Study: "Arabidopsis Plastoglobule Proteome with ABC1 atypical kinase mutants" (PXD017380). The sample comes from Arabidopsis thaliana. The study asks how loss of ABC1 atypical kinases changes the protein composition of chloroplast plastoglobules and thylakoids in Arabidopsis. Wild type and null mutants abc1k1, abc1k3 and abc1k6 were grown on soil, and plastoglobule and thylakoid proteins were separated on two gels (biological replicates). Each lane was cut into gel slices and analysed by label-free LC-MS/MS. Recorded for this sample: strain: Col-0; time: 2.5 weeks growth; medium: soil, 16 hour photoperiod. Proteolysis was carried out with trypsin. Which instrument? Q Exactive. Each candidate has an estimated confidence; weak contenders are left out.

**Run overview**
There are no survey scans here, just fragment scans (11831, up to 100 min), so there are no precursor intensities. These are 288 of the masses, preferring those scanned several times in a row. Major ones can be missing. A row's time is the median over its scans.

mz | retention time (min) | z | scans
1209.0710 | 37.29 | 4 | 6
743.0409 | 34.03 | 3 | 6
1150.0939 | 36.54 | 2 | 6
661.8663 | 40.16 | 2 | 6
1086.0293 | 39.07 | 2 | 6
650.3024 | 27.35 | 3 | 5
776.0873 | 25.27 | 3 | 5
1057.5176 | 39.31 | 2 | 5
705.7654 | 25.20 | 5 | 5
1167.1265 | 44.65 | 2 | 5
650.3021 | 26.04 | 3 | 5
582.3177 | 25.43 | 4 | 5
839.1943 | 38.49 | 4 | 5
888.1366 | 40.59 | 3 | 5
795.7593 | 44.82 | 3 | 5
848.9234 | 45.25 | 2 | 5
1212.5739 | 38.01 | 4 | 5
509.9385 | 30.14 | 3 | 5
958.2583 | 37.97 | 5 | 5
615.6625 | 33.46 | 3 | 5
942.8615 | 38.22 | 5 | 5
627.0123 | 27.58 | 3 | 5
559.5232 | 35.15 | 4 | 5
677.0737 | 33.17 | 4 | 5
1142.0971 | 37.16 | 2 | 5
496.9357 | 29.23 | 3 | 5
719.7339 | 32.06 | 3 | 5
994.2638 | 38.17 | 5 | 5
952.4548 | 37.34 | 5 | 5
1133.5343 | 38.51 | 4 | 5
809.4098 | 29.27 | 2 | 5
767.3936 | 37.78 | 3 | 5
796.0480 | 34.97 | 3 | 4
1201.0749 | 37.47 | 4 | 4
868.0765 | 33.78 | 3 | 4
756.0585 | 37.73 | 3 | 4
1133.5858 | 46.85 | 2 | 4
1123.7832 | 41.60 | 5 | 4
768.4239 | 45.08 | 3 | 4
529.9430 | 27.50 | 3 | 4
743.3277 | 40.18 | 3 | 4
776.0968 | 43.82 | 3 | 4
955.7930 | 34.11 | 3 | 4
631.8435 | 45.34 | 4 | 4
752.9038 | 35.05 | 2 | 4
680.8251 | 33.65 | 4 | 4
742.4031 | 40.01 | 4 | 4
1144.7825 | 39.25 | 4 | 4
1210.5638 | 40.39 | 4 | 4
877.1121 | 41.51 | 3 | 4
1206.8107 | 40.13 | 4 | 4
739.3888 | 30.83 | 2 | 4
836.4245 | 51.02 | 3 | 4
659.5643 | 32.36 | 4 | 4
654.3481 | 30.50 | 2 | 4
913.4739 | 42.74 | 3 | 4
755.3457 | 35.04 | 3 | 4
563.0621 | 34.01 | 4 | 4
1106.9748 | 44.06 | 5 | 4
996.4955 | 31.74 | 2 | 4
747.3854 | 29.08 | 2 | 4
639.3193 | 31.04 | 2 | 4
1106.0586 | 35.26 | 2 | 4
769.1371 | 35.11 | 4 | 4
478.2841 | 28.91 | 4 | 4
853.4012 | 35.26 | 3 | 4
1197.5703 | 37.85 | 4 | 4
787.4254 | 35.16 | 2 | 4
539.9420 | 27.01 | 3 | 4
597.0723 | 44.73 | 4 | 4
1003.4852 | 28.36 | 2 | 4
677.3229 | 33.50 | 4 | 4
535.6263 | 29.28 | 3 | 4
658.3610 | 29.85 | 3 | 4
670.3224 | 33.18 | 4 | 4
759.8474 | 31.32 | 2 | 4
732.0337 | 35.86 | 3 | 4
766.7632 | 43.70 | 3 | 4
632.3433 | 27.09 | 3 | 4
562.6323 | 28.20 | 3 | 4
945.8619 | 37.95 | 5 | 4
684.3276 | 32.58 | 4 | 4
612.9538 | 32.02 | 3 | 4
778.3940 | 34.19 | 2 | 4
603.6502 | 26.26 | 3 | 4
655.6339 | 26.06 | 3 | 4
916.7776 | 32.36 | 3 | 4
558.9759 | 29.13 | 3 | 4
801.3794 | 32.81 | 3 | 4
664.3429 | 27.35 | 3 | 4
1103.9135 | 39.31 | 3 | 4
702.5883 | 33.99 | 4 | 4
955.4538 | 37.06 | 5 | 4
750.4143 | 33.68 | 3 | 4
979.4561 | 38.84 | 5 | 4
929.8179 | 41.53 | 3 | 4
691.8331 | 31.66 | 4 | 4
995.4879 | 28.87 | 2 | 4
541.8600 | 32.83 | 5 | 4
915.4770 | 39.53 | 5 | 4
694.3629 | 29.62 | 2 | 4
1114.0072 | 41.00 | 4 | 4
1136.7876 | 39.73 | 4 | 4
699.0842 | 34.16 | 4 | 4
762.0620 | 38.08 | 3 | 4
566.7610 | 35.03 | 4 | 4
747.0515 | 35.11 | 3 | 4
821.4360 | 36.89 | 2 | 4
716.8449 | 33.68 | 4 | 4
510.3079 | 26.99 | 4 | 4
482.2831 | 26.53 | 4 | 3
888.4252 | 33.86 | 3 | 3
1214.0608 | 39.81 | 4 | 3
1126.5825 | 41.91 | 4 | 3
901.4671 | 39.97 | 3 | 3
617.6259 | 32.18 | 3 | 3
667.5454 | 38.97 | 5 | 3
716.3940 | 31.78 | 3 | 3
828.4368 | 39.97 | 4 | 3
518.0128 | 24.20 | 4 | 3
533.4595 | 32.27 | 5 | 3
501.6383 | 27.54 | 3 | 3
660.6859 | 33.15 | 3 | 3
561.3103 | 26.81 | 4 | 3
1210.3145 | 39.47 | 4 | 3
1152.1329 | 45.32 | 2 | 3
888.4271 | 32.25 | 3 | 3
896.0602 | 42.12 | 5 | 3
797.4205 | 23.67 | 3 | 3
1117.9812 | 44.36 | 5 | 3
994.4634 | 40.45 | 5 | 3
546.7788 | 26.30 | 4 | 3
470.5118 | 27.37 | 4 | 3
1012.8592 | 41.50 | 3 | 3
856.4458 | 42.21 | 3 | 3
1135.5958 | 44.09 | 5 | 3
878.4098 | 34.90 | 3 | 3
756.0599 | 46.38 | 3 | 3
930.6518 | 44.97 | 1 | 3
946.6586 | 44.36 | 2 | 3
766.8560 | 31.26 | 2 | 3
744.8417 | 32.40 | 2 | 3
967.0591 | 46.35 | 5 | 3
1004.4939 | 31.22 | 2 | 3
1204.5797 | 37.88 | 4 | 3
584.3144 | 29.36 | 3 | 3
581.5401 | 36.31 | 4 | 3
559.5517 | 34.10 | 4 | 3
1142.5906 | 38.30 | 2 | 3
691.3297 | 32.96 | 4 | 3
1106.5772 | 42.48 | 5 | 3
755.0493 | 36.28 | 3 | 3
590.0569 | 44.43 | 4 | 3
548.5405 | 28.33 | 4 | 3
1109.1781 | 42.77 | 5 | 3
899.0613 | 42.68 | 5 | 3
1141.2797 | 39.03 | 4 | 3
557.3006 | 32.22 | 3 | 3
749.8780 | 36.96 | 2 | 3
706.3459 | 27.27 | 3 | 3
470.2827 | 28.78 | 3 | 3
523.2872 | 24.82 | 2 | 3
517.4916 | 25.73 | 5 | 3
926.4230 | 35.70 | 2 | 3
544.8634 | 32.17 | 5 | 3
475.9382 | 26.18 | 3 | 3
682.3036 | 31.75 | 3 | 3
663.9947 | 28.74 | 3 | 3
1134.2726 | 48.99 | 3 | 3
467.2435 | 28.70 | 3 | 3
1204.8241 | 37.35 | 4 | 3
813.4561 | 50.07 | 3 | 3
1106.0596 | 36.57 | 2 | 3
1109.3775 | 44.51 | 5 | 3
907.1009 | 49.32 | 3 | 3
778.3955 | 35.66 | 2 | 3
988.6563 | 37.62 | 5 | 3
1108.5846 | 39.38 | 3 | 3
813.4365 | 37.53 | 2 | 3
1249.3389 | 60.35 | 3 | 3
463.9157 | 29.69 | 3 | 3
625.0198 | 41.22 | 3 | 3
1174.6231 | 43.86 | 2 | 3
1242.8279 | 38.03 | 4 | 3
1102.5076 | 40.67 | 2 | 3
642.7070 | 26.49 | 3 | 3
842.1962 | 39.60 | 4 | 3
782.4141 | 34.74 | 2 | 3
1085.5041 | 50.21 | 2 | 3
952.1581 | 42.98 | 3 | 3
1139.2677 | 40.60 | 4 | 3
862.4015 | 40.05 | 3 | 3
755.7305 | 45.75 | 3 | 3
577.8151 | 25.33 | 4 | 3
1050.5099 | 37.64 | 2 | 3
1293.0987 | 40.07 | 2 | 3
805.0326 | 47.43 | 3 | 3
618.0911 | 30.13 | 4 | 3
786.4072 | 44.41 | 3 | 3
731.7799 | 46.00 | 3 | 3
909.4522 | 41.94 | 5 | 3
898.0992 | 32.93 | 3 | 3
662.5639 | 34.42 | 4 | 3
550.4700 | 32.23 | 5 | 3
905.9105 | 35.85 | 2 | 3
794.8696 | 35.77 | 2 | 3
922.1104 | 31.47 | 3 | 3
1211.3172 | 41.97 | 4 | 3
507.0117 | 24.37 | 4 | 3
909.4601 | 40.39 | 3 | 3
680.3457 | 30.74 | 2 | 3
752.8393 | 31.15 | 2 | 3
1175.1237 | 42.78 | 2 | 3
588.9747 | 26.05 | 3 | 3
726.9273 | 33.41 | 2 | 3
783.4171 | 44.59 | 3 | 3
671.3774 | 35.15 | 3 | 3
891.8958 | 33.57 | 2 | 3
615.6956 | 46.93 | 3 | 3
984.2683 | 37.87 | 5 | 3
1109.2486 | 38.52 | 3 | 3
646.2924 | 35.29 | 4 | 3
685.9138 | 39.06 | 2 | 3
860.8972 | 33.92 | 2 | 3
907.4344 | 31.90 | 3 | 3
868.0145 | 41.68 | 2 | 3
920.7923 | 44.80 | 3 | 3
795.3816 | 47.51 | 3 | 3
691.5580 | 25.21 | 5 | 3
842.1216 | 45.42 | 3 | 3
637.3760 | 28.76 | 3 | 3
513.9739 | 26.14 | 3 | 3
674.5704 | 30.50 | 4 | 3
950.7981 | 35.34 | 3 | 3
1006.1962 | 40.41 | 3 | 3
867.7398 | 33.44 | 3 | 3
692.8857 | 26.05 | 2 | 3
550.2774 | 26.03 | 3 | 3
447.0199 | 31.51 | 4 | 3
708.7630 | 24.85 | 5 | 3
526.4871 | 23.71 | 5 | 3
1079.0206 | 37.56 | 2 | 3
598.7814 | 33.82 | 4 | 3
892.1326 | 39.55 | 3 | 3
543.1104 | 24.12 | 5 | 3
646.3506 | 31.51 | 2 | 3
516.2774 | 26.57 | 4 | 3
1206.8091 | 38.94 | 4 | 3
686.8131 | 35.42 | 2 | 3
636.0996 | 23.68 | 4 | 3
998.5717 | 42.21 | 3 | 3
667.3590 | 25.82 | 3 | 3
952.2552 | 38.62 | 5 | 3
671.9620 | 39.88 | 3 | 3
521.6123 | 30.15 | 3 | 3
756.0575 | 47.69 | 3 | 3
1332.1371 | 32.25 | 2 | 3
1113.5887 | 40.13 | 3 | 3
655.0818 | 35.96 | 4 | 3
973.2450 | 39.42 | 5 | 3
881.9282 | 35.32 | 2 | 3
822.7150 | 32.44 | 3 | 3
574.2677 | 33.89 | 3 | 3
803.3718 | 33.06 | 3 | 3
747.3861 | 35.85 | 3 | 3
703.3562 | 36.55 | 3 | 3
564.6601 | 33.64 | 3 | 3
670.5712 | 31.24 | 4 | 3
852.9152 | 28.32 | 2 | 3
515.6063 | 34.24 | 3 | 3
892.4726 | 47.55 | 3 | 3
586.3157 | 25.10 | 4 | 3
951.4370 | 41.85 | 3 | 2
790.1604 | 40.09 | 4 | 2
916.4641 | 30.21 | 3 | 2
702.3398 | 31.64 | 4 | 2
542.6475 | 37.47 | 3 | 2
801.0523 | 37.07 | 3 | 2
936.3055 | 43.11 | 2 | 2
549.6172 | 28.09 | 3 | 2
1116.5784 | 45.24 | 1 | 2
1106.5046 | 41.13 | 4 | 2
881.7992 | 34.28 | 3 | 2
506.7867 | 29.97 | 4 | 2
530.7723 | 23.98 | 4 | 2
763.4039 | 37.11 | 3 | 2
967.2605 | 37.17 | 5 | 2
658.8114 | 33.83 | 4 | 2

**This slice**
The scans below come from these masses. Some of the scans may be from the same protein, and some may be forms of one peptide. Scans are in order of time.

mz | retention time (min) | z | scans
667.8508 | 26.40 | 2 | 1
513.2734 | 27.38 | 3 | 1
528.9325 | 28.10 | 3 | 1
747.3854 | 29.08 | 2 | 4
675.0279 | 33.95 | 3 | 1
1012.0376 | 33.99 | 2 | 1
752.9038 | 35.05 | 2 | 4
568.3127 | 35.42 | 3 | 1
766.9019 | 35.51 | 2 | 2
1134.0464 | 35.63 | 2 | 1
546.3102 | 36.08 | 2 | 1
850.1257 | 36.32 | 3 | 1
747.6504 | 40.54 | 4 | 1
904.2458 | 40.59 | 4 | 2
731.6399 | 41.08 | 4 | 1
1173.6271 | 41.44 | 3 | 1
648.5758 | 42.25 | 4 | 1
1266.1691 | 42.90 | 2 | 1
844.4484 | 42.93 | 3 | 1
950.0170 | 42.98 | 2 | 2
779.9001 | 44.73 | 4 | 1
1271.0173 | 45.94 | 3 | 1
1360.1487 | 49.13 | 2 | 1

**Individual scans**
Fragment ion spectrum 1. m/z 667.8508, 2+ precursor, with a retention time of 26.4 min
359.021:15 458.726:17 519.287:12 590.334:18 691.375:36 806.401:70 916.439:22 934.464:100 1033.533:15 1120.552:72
Match: LTSVQDTASSVAR
Match confidence: almost certain, 99%
Protein: Probable plastid-lipid-associated protein 2, chloroplastic (PAP2, O49629) (or a close relative)
Annotated peaks:
458.726  y9-H2O²⁺
519.287  y5
590.334  y6
691.375  y7
806.401  y8
916.439  y9-H2O
934.464  y9
1033.533  y10
1120.552  y11

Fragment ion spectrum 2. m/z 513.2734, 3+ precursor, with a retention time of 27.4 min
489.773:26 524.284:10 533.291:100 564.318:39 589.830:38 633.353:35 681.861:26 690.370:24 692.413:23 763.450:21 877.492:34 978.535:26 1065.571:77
Match: GTNSISTNAKFEIR
Match confidence: almost certain, 99%
Protein: Probable plastid-lipid-associated protein 2, chloroplastic (PAP2, O49629)
Annotated peaks:
489.773  y8²⁺
524.284  y9-H2O²⁺
533.291  y9²⁺
564.318  y4
589.830  y10²⁺
633.353  y11²⁺
681.861  y12-NH3²⁺
690.370  y12²⁺
692.413  y5
763.450  y6
877.492  y7
978.535  y8
1065.571  y9

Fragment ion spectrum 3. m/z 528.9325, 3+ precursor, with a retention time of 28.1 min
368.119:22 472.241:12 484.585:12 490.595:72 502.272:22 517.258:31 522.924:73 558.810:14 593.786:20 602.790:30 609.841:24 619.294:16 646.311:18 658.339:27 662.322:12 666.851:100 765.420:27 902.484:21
Match: DHDTLTHLRDSFK
Match confidence: almost certain, 99%
Protein: Thylakoid lumenal 19 kDa protein, chloroplastic (At3g63540, P82658)
Annotated peaks:
368.119  b3
502.272  y8²⁺
522.924  prec-H2O³⁺
558.810  y9²⁺
593.786  b10-H2O²⁺
602.790  b10²⁺
646.311  b11²⁺
658.339  y11-NH3²⁺
666.851  y11²⁺
765.420  y6
902.484  y7

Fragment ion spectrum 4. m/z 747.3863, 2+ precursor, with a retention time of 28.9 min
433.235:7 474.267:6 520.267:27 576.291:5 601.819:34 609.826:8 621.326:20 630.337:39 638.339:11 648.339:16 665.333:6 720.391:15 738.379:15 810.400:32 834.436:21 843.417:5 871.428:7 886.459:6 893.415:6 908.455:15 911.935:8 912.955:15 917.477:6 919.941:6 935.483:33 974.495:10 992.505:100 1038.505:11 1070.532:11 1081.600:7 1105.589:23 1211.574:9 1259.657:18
Match: FAGP(+15.99)LGTNSISTNAK
Match confidence: about even, 45%
Could also be: something unlisted - about even, 55%
Protein: Probable plastid-lipid-associated protein 2, chloroplastic (PAP2, O49629), if the peptide is right
Annotated peaks:
433.235  y4
520.267  y5
609.826  y12²⁺
638.339  y13²⁺
665.333  y14-NH3²⁺
720.391  y7
738.379  prec-H2O²⁺
834.436  y8
917.477  y9-H2O
935.483  y9
974.495  b10
992.505  y10
1105.589  y11

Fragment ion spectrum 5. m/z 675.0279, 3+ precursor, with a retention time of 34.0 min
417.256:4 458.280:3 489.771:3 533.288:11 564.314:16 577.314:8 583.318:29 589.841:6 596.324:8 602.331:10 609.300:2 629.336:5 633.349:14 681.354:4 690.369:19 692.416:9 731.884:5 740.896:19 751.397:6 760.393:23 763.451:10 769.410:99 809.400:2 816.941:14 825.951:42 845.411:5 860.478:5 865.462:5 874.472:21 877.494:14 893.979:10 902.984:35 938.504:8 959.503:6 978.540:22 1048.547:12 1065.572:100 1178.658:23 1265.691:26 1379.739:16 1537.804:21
Relative to scan 2, this peptide measures about 485.26 Da heavier. Shared peaks include scan 2's y7, y8, y8²⁺, y9, y9²⁺, y10²⁺, y11²⁺ and y12²⁺.
Match: FAGPLGTNSISTNAKFEIR
Match confidence: almost certain, 99%
Protein: Probable plastid-lipid-associated protein 2, chloroplastic (PAP2, O49629)
Annotated peaks:
489.771  y8²⁺
533.288  y9²⁺
564.314  y4
583.318  y16³⁺
589.841  y10²⁺
633.349  y11²⁺
681.354  y12-H2O²⁺
690.369  y12²⁺
692.416  y5
731.884  y13-H2O²⁺
740.896  y13²⁺
760.393  y14-H2O²⁺
763.451  y6
769.410  y14²⁺
816.941  y15-H2O²⁺
825.951  y15²⁺
845.411  b9
860.478  y7-NH3
865.462  y16-H2O²⁺
874.472  y16²⁺
877.494  y7
893.979  y17-H2O²⁺
902.984  y17²⁺
938.504  y18²⁺
978.540  y8
1048.547  y9-NH3
1065.572  y9
1178.658  y10
1265.691  y11
1379.739  y12
1537.804  y14

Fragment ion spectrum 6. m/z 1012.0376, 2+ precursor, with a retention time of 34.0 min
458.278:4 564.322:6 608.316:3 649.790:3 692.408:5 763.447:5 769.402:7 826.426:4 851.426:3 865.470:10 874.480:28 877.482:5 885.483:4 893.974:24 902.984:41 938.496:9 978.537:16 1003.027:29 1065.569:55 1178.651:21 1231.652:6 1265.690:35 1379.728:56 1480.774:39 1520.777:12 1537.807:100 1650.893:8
The same neutral mass as scan 5, in a different charge state and at about the same time. Recurring here: that scan's y10, y11, y12, y14, y14²⁺, y16²⁺, y17²⁺ and y18²⁺.
Match: FAGPLGTNSISTNAKFEIR
Match confidence: almost certain, 99%
Protein: Probable plastid-lipid-associated protein 2, chloroplastic (PAP2, O49629)
Annotated peaks:
564.322  y4
692.408  y5
763.447  y6
769.402  y14²⁺
865.470  y16-H2O²⁺
874.480  y16²⁺
877.482  y7
893.974  y17-H2O²⁺
902.984  y17²⁺
938.496  y18²⁺
978.537  y8
1003.027  prec-H2O²⁺
1065.569  y9
1178.651  y10
1265.690  y11
1379.728  y12
1480.774  y13
1520.777  y14-NH3
1537.807  y14
1650.893  y15

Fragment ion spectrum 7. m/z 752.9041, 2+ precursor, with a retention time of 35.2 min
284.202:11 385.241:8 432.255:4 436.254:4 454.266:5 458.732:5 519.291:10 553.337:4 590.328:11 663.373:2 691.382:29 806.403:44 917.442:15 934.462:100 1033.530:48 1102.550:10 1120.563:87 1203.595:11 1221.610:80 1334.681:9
Compared with scan 1, this peptide measures about 170.11 Da heavier. The peaks in common include that scan's y5, y6, y7, y8, y9, y10 and y11.
Match: GLLTSVQDTASSVAR
Match confidence: almost certain, 99%
Protein: Probable plastid-lipid-associated protein 2, chloroplastic (PAP2, O49629) (or a close relative)
Annotated peaks:
385.241  b4
432.255  y4
454.266  b5-H2O
458.732  y9-H2O²⁺
519.291  y5
553.337  b6-H2O
590.328  y6
691.382  y7
806.403  y8
917.442  y9-NH3
934.462  y9
1033.530  y10
1102.550  y11-H2O
1120.563  y11
1203.595  y12-H2O
1221.610  y12

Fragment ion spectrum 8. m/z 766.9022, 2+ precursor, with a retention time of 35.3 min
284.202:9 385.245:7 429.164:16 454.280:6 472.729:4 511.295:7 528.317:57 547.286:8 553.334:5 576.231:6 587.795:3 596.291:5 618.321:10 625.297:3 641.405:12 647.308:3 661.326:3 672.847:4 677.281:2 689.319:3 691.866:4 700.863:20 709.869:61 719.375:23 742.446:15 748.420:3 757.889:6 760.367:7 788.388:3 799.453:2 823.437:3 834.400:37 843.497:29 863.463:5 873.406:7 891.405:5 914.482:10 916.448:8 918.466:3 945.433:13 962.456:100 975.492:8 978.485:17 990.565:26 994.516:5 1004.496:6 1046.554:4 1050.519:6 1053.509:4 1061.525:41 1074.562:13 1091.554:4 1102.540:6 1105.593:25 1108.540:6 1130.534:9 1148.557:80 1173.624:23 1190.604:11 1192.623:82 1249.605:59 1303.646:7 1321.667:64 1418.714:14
Match: GLLTSVQDTAS(+27.99)SVAR
Match confidence: about even, 45%
Could also be: GLLTSVQDTASS(+27.99)VAR - about even, 45%; something unlisted - less likely, 10%
The fragments leave the site open.
Protein: Probable plastid-lipid-associated protein 2, chloroplastic (PAP2, O49629) (or a close relative)
Annotated peaks (top candidate):
284.202  b3
385.245  b4
472.729  y9-H2O²⁺
547.286  y5
553.334  b6-H2O
618.321  y6
625.297  y12²⁺
672.847  y13-H2O²⁺
719.375  y7
757.889  prec-H2O²⁺
834.400  y8
945.433  y9-NH3
962.456  y9
1061.525  y10
1130.534  y11-H2O
1148.557  y11
1249.605  y12

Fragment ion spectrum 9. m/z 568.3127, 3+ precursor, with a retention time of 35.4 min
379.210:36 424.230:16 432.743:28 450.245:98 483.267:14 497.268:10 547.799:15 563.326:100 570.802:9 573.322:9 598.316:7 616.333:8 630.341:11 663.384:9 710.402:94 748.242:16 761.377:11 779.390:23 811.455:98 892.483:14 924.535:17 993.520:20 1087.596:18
Match: KTEKEYLTFLAGFR
Match confidence: almost certain, 99%
Protein: Thylakoid lumenal 19 kDa protein, chloroplastic (At3g63540, P82658)
Annotated peaks:
379.210  y3
450.245  y4
497.268  b8²⁺
563.326  y5
570.802  b9²⁺
598.316  b5-H2O
616.333  b5
710.402  y6
779.390  b6
811.455  y7
892.483  b7
924.535  y8
993.520  b8
1087.596  y9

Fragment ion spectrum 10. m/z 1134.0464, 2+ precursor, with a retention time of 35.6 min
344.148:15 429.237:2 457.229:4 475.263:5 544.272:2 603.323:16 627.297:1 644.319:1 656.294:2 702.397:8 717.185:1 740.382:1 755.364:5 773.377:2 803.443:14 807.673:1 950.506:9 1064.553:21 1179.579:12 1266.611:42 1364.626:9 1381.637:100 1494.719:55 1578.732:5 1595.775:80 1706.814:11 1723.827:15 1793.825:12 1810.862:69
Match: VDEISQTIDSDNFTVQNSVR
Match confidence: almost certain, 99%
Protein: Probable plastid-lipid-associated protein 2, chloroplastic (PAP2, O49629)
Annotated peaks:
344.148  b3
429.237  a4
457.229  b4
475.263  y4
544.272  b5
603.323  y5
702.397  y6
755.364  b7-H2O
773.377  b7
803.443  y7
950.506  y8
1064.553  y9
1179.579  y10
1266.611  y11
1364.626  y12-NH3
1381.637  y12
1494.719  y13
1578.732  y14-NH3
1595.775  y14
1706.814  y15-NH3
1723.827  y15
1793.825  y16-NH3
1810.862  y16

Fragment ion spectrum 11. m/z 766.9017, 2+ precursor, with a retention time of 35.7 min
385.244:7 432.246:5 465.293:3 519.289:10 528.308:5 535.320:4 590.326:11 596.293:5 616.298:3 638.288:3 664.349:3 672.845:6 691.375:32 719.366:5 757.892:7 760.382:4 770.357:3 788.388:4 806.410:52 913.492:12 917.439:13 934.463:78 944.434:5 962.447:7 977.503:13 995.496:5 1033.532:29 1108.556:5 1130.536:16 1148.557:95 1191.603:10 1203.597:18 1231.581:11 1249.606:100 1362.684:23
Relative to scan 7, this peptide measures about 28.00 Da heavier. The peaks in common include that scan's b4, y5, y6, y7, y8, y9 and y10. Shifted by that mass: scan 7's y11 to 1148.557, y12 to 1249.606.
Match: GLLTS(+27.99)VQDTASSVAR
Match confidence: highly likely, 90%
Protein: Probable plastid-lipid-associated protein 2, chloroplastic (PAP2, O49629) (or a close relative)
Annotated peaks:
385.244  b4
519.289  y5
590.326  y6
616.298  y12-H2O²⁺
672.845  y13-H2O²⁺
691.375  y7
757.892  prec-H2O²⁺
788.388  y8-H2O
806.410  y8
917.439  y9-NH3
934.463  y9
1033.532  y10
1130.536  y11-H2O
1148.557  y11
1231.581  y12-H2O
1249.606  y12
1362.684  y13

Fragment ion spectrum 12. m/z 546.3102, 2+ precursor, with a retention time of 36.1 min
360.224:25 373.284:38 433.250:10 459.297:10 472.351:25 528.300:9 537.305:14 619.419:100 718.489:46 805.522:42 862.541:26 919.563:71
Match: GDGGSVFVLIK
Match confidence: almost certain, 99%
Protein: Probable plastid-lipid-associated protein 2, chloroplastic (PAP2, O49629)
Annotated peaks:
373.284  y3
459.297  internal VFVL
472.351  y4
537.305  prec-H2O²⁺
619.419  y5
718.489  y6
805.522  y7
862.541  y8
919.563  y9

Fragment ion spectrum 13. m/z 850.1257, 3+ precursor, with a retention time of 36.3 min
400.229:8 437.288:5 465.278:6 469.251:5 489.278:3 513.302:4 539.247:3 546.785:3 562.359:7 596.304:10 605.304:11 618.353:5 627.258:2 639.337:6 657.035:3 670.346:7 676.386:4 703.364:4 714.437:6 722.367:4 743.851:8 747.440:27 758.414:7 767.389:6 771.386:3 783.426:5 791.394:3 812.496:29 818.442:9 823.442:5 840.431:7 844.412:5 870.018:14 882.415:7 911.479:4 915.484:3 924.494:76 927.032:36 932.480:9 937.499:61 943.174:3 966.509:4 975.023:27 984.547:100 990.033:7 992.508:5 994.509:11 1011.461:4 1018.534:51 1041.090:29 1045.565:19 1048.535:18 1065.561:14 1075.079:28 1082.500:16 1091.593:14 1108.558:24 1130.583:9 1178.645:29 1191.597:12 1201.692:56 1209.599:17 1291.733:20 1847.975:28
Match: SIAQISTPDGSSLLLQPYDKSSLK
Match confidence: highly likely, 90%
Protein: Ribosome-recycling factor, chloroplastic (RRF, Q9M1X0)
Annotated peaks:
469.251  y8²⁺
513.302  b5
562.359  y5
818.442  y15²⁺
915.484  y17-H2O²⁺
924.494  y17²⁺
937.499  y8
966.509  y18-NH3²⁺
975.023  y18²⁺
1018.534  y19²⁺
1048.535  y9-NH3
1065.561  y9
1075.079  y20²⁺
1130.583  y21-NH3²⁺
1178.645  y10
1291.733  y11
1847.975  y17

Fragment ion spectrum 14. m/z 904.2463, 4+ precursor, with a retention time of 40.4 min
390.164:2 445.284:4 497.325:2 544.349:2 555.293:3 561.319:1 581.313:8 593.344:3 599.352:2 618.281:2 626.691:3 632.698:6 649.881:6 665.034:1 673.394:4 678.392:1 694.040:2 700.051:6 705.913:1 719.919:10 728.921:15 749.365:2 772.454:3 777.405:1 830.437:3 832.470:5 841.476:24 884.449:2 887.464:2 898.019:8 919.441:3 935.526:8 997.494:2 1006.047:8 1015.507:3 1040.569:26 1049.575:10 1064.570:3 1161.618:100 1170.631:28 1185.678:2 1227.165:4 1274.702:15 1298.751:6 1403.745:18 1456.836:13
Match: RVQIKFEQGVIGTPQLTDSIEIPEYVEVLGQK
Match confidence: almost certain, 99%
Protein: Probable plastid-lipid-associated protein 2, chloroplastic (PAP2, O49629)
Annotated peaks:
445.284  y4
497.325  b4
544.349  y5
561.319  b15³⁺
581.313  y10²⁺
593.344  b10²⁺
618.281  internal PEYVE
632.698  b17³⁺
649.881  b11²⁺
673.394  y6
678.392  b12²⁺
700.051  b19³⁺
719.919  b13-H2O²⁺
728.921  b13²⁺
772.454  y7
832.470  b15-H2O²⁺
841.476  b15²⁺
898.019  b16²⁺
935.526  y8
1006.047  b18²⁺
1040.569  b19-H2O²⁺
1049.575  b19²⁺
1064.570  y9
1161.618  y10
1170.631  b21²⁺
1185.678  b10
1227.165  b22²⁺
1274.702  y11
1298.751  b11
1403.745  y12
1456.836  b13

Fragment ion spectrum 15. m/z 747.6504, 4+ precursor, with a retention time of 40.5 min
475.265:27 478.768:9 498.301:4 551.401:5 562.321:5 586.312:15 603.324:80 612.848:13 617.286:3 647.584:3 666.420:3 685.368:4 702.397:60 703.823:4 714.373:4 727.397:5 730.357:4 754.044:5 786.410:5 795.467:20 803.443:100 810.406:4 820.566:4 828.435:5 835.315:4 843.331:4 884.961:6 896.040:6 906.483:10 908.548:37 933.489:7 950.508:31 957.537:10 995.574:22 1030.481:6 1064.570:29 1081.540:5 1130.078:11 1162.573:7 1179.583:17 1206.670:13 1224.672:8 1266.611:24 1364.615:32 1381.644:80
Against scan 10, the neutral mass is about 720.49 Da heavier. Recurring here: scan 10's y4, y5, y6, y7, y8, y10, y11 and y12.
Match: GIVPLIKVDEISQTIDSDNFTVQNSVR
Match confidence: highly likely, 90%
Protein: Probable plastid-lipid-associated protein 2, chloroplastic (PAP2, O49629)
Annotated peaks:
475.265  y4
603.324  y5
666.420  internal PLIKVD
685.368  y6-NH3
702.397  y6
786.410  y7-NH3
795.467  b15-NH3²⁺
803.443  y7
820.566  b8
933.489  y8-NH3
950.508  y8
1179.583  y10
1266.611  y11
1364.615  y12-NH3
1381.644  y12

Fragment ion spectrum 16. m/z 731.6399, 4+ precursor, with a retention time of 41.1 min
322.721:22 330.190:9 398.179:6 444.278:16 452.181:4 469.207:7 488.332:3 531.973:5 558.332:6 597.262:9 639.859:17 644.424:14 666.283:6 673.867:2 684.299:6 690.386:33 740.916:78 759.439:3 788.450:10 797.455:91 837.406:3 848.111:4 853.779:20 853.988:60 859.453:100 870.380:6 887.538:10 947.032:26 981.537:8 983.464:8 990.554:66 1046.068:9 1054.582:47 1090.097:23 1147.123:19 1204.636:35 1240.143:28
Match: FSLPADNAQSWLLTTYLDKDIRISR
Match confidence: almost certain, 99%
Protein: Probable plastid-lipid-associated protein 2, chloroplastic (PAP2, O49629)
Annotated peaks:
444.278  y7²⁺
469.207  internal PADNA
531.973  y13³⁺
558.332  y9²⁺
597.262  internal PADNAQ
639.859  y10²⁺
644.424  y5
690.386  y11²⁺
740.916  y12²⁺
759.439  y6
788.450  y13-H2O²⁺
797.455  y13²⁺
853.988  y14²⁺
859.453  y22³⁺
887.538  y7
947.032  y15²⁺
981.537  y16-H2O²⁺
990.554  y16²⁺
1046.068  y17-NH3²⁺
1054.582  y17²⁺
1090.097  y18²⁺
1147.123  y19²⁺
1204.636  y20²⁺
1240.143  y21²⁺

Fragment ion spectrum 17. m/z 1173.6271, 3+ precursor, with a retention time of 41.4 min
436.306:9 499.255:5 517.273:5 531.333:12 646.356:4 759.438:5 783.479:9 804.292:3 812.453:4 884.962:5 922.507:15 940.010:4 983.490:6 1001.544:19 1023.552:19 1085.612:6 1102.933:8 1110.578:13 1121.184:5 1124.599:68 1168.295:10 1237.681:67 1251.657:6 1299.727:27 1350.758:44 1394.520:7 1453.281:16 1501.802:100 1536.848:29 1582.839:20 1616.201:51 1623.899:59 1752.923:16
Match: TISSQPPLKFSLPADNAQSWLLTTYLDKDIR
Match confidence: highly likely, 90%
Protein: Probable plastid-lipid-associated protein 2, chloroplastic (PAP2, O49629)
Annotated peaks:
499.255  b5-H2O
531.333  y4
646.356  y5
759.438  y6
812.453  y13²⁺
922.507  y7
983.490  b19-NH3²⁺
1023.552  y8
1110.578  y19²⁺
1124.599  y9
1237.681  y10
1299.727  b12
1350.758  y11
1453.281  y25²⁺
1501.802  y26²⁺
1536.848  y12
1582.839  b15
1623.899  y13

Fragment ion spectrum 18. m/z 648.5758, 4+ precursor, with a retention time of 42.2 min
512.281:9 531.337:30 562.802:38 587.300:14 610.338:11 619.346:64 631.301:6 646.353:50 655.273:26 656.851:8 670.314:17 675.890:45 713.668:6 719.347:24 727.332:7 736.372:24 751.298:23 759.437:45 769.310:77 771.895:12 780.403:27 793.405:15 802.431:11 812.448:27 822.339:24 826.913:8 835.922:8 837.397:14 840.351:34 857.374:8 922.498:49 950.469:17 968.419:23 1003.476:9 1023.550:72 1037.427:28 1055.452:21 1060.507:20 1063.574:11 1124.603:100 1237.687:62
Compared with scan 17, this peptide measures about 927.59 Da lighter. Shared peaks include scan 17's y4, y5, y6, y7, y8, y9, y10 and y13²⁺.
Match: FSLPADNAQSWLLTTYLDKDIR with an aluminium ion in place of three protons (+23.958 Da) (unlocalised)
Match confidence: highly likely, 90%
Protein: Probable plastid-lipid-associated protein 2, chloroplastic (PAP2, O49629)
Annotated peaks:
512.281  y8²⁺
531.337  y4
562.802  y9²⁺
610.338  y10-H2O²⁺
619.346  y10²⁺
646.353  y5
655.273  b6
675.890  y11²⁺
751.298  b7-H2O
759.437  y6
769.310  b7
812.448  y13²⁺
822.339  b8-H2O
840.351  b8
922.498  y7
968.419  b9
1023.550  y8
1037.427  b10-H2O
1055.452  b10
1124.603  y9
1237.687  y10

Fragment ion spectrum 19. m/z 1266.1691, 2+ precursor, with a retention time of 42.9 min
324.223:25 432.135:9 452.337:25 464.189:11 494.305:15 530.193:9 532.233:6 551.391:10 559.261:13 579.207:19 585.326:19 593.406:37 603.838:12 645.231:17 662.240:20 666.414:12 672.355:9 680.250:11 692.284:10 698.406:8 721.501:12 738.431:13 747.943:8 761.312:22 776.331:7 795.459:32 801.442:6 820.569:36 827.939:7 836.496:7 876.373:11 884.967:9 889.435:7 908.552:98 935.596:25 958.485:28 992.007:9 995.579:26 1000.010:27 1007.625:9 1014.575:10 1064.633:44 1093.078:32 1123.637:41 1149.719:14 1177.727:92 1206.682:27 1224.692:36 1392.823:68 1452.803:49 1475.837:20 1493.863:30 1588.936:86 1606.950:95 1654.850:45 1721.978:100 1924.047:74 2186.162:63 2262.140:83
Match: GIVPLIKVDEISQTIDSDNFTVQ
Match confidence: almost certain, 99%
Protein: Probable plastid-lipid-associated protein 2, chloroplastic (PAP2, O49629)
Annotated peaks:
432.135  internal DSDN
551.391  internal PLIKV
593.406  b6
721.501  b7
738.431  b14-H2O²⁺
795.459  b15-NH3²⁺
820.569  b8
935.596  b9
1064.633  b10
1093.078  b20²⁺
1177.727  b11
1392.823  b13
1493.863  b14
1588.936  b15-H2O
1606.950  b15
1721.978  b16
1924.047  b18

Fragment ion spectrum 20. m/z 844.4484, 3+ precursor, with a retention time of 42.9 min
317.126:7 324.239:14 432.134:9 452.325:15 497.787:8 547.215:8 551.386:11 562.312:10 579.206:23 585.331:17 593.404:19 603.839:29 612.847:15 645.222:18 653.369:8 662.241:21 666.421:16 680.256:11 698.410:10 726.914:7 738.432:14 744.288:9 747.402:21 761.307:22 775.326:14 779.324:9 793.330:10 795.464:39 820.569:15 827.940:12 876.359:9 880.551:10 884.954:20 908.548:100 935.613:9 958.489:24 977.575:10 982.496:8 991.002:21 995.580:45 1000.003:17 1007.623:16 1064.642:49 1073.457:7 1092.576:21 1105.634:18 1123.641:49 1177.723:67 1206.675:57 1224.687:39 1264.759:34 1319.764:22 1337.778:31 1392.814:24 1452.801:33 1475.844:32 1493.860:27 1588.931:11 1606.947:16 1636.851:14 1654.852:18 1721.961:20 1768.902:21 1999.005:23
Same neutral mass as scan 19, in a different charge state and at about the same time. The peaks in common include that scan's b6, b8, b10, b11, b13, b14, b15 and b16.
Match: GIVPLIKVDEISQTIDSDNFTVQ
Match confidence: highly likely, 90%
Protein: Probable plastid-lipid-associated protein 2, chloroplastic (PAP2, O49629)
Annotated peaks:
432.134  internal DSDN
452.325  internal PLIK
593.404  b6
666.421  internal PLIKVD
738.432  b14-H2O²⁺
795.464  b15-NH3²⁺
820.569  b8
1064.642  b10
1177.723  b11
1264.759  b12
1392.814  b13
1475.844  b14-H2O
1493.860  b14
1588.931  b15-H2O
1606.947  b15
1721.961  b16

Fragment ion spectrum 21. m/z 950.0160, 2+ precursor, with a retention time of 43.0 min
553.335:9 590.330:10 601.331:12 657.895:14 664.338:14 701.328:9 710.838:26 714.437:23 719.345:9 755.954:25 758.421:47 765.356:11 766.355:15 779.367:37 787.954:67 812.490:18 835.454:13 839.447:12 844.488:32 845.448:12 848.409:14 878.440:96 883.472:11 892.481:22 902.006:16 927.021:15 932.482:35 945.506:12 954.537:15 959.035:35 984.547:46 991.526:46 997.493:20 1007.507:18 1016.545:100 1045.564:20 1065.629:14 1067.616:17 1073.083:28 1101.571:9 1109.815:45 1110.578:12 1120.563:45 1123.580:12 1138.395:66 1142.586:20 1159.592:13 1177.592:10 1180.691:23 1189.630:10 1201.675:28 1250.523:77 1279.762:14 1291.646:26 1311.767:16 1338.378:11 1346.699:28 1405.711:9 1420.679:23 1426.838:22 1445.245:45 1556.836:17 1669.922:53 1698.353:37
Relative to scan 12, this peptide measures about 807.41 Da heavier. Moved by the same mass: that scan's y3 to 1180.691 (y11 here), y4 to 1279.762 (y12 here), y5 to 1426.838 (y13 here).
Match: GDGGSVFVLIKEGSPLLNP
Match confidence: almost certain, 99%
Protein: Probable plastid-lipid-associated protein 2, chloroplastic (PAP2, O49629)
Annotated peaks:
553.335  y5
701.328  b8-H2O
719.345  b8
835.454  b17²⁺
883.472  b18-H2O²⁺
892.481  b18²⁺
945.506  b10
954.537  y9
1067.616  y10
1180.691  y11
1279.762  y12
1346.699  b14
1426.838  y13
1556.836  b16
1669.922  b17

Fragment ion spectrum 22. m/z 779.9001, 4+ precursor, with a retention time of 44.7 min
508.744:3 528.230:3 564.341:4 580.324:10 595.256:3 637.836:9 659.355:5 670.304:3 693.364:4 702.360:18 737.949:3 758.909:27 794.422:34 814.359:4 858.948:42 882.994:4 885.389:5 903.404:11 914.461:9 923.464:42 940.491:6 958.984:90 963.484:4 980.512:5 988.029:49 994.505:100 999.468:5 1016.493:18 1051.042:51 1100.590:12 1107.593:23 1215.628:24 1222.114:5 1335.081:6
Match: ATDTGEIGSALLAAEEAIEDVEETERLKR
Match confidence: highly likely, 90%
Protein: Probable plastid-lipid-associated protein 2, chloroplastic (PAP2, O49629)
Annotated peaks:
580.324  y9²⁺
637.836  y10²⁺
670.304  b7-H2O
693.364  y11-H2O²⁺
702.360  y11²⁺
758.909  y12²⁺
794.422  y13²⁺
814.359  b9-H2O
858.948  y14²⁺
885.389  b10-H2O
903.404  b10
914.461  y15-H2O²⁺
923.464  y15²⁺
958.984  y16²⁺
994.505  y17²⁺
1016.493  b11
1051.042  y18²⁺
1107.593  y19²⁺

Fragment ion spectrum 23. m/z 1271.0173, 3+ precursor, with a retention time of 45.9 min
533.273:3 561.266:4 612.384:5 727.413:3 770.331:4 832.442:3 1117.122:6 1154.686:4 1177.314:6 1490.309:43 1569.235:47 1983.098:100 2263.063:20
Match: FEQGVIGTPQLTDSIEIPEYVEVLGQKIDLNPIR
Match confidence: about even, 60%
Could also be: something unlisted - about even, 40%
Protein: Probable plastid-lipid-associated protein 2, chloroplastic (PAP2, O49629), if the peptide is right
Annotated peaks:
533.273  a5
561.266  b5
612.384  y5
727.413  y6
1490.309  y26²⁺
1983.098  y17

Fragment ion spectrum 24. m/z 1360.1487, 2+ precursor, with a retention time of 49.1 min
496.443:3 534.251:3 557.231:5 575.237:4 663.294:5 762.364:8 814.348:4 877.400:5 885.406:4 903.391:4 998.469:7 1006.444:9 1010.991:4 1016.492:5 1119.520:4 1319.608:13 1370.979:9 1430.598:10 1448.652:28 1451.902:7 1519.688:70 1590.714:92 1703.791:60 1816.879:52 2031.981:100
Match: ATDTGEIGSALLAAEEAIEDVEETER
Match confidence: almost certain, 99%
Protein: Probable plastid-lipid-associated protein 2, chloroplastic (PAP2, O49629)
Annotated peaks:
534.251  y4
557.231  b6-H2O
575.237  b6
663.294  y5
762.364  y6
814.348  b9-H2O
877.400  y7
885.406  b10-H2O
903.391  b10
998.469  b11-H2O
1006.444  y8
1016.492  b11
1119.520  y9
1319.608  y11
1448.652  y12
1519.688  y13
1590.714  y14
1703.791  y15
1816.879  y16
2031.981  y19

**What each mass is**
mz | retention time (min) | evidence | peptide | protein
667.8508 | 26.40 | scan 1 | LTSVQDTASSVAR | PAP2 (or a close relative)
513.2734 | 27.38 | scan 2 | GTNSISTNAKFEIR | PAP2
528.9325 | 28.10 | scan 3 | DHDTLTHLRDSFK | At3g63540
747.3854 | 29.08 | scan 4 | FAGP(+15.99)LGTNSISTNAK (only a guess) | PAP2, if the peptide is right
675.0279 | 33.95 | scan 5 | FAGPLGTNSISTNAKFEIR | PAP2
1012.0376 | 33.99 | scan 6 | FAGPLGTNSISTNAKFEIR | PAP2
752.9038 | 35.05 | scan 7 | GLLTSVQDTASSVAR | PAP2 (or a close relative)
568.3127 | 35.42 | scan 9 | KTEKEYLTFLAGFR | At3g63540
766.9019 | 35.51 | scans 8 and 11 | GLLTS(+27.99)VQDTASSVAR | PAP2 (or a close relative)
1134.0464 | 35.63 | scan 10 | VDEISQTIDSDNFTVQNSVR | PAP2
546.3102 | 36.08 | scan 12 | GDGGSVFVLIK | PAP2
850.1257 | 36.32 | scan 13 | SIAQISTPDGSSLLLQPYDKSSLK | RRF
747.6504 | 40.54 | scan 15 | GIVPLIKVDEISQTIDSDNFTVQNSVR | PAP2
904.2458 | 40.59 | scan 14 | RVQIKFEQGVIGTPQLTDSIEIPEYVEVLGQK | PAP2
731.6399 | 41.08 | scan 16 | FSLPADNAQSWLLTTYLDKDIRISR | PAP2
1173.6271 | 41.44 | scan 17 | TISSQPPLKFSLPADNAQSWLLTTYLDKDIR | PAP2
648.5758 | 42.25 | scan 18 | FSLPADNAQSWLLTTYLDKDIR and an aluminium ion in place of three protons (+23.958 Da), position not fixed by the fragments | PAP2
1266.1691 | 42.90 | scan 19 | GIVPLIKVDEISQTIDSDNFTVQ | PAP2
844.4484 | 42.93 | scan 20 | GIVPLIKVDEISQTIDSDNFTVQ | PAP2
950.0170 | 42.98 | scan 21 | GDGGSVFVLIKEGSPLLNP | PAP2
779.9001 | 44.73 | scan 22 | ATDTGEIGSALLAAEEAIEDVEETERLKR | PAP2
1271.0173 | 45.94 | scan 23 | FEQGVIGTPQLTDSIEIPEYVEVLGQKIDLNPIR (uncertain) | PAP2, if the peptide is right
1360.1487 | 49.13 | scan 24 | ATDTGEIGSALLAAEEAIEDVEETER | PAP2

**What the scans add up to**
- Scans 1, 2, 5, 6, 7, 8, 10, 11, 12, 14, 15, 16, 17, 18, 19, 20, 21, 22 and 24: 15 peptides of Probable plastid-lipid-associated protein 2, chloroplastic (PAP2, O49629). These scans cover residues 60-88, 155-200, 204-235 and 243-310 of its 310 residues. 2 of the peptides could also come from a close relative. Scans 4 and 23 may belong here too.
- Scans 3 and 9: 2 peptides of Thylakoid lumenal 19 kDa protein, chloroplastic (At3g63540, P82658). These scans cover residues 119-132 and 212-224 of its 229 residues.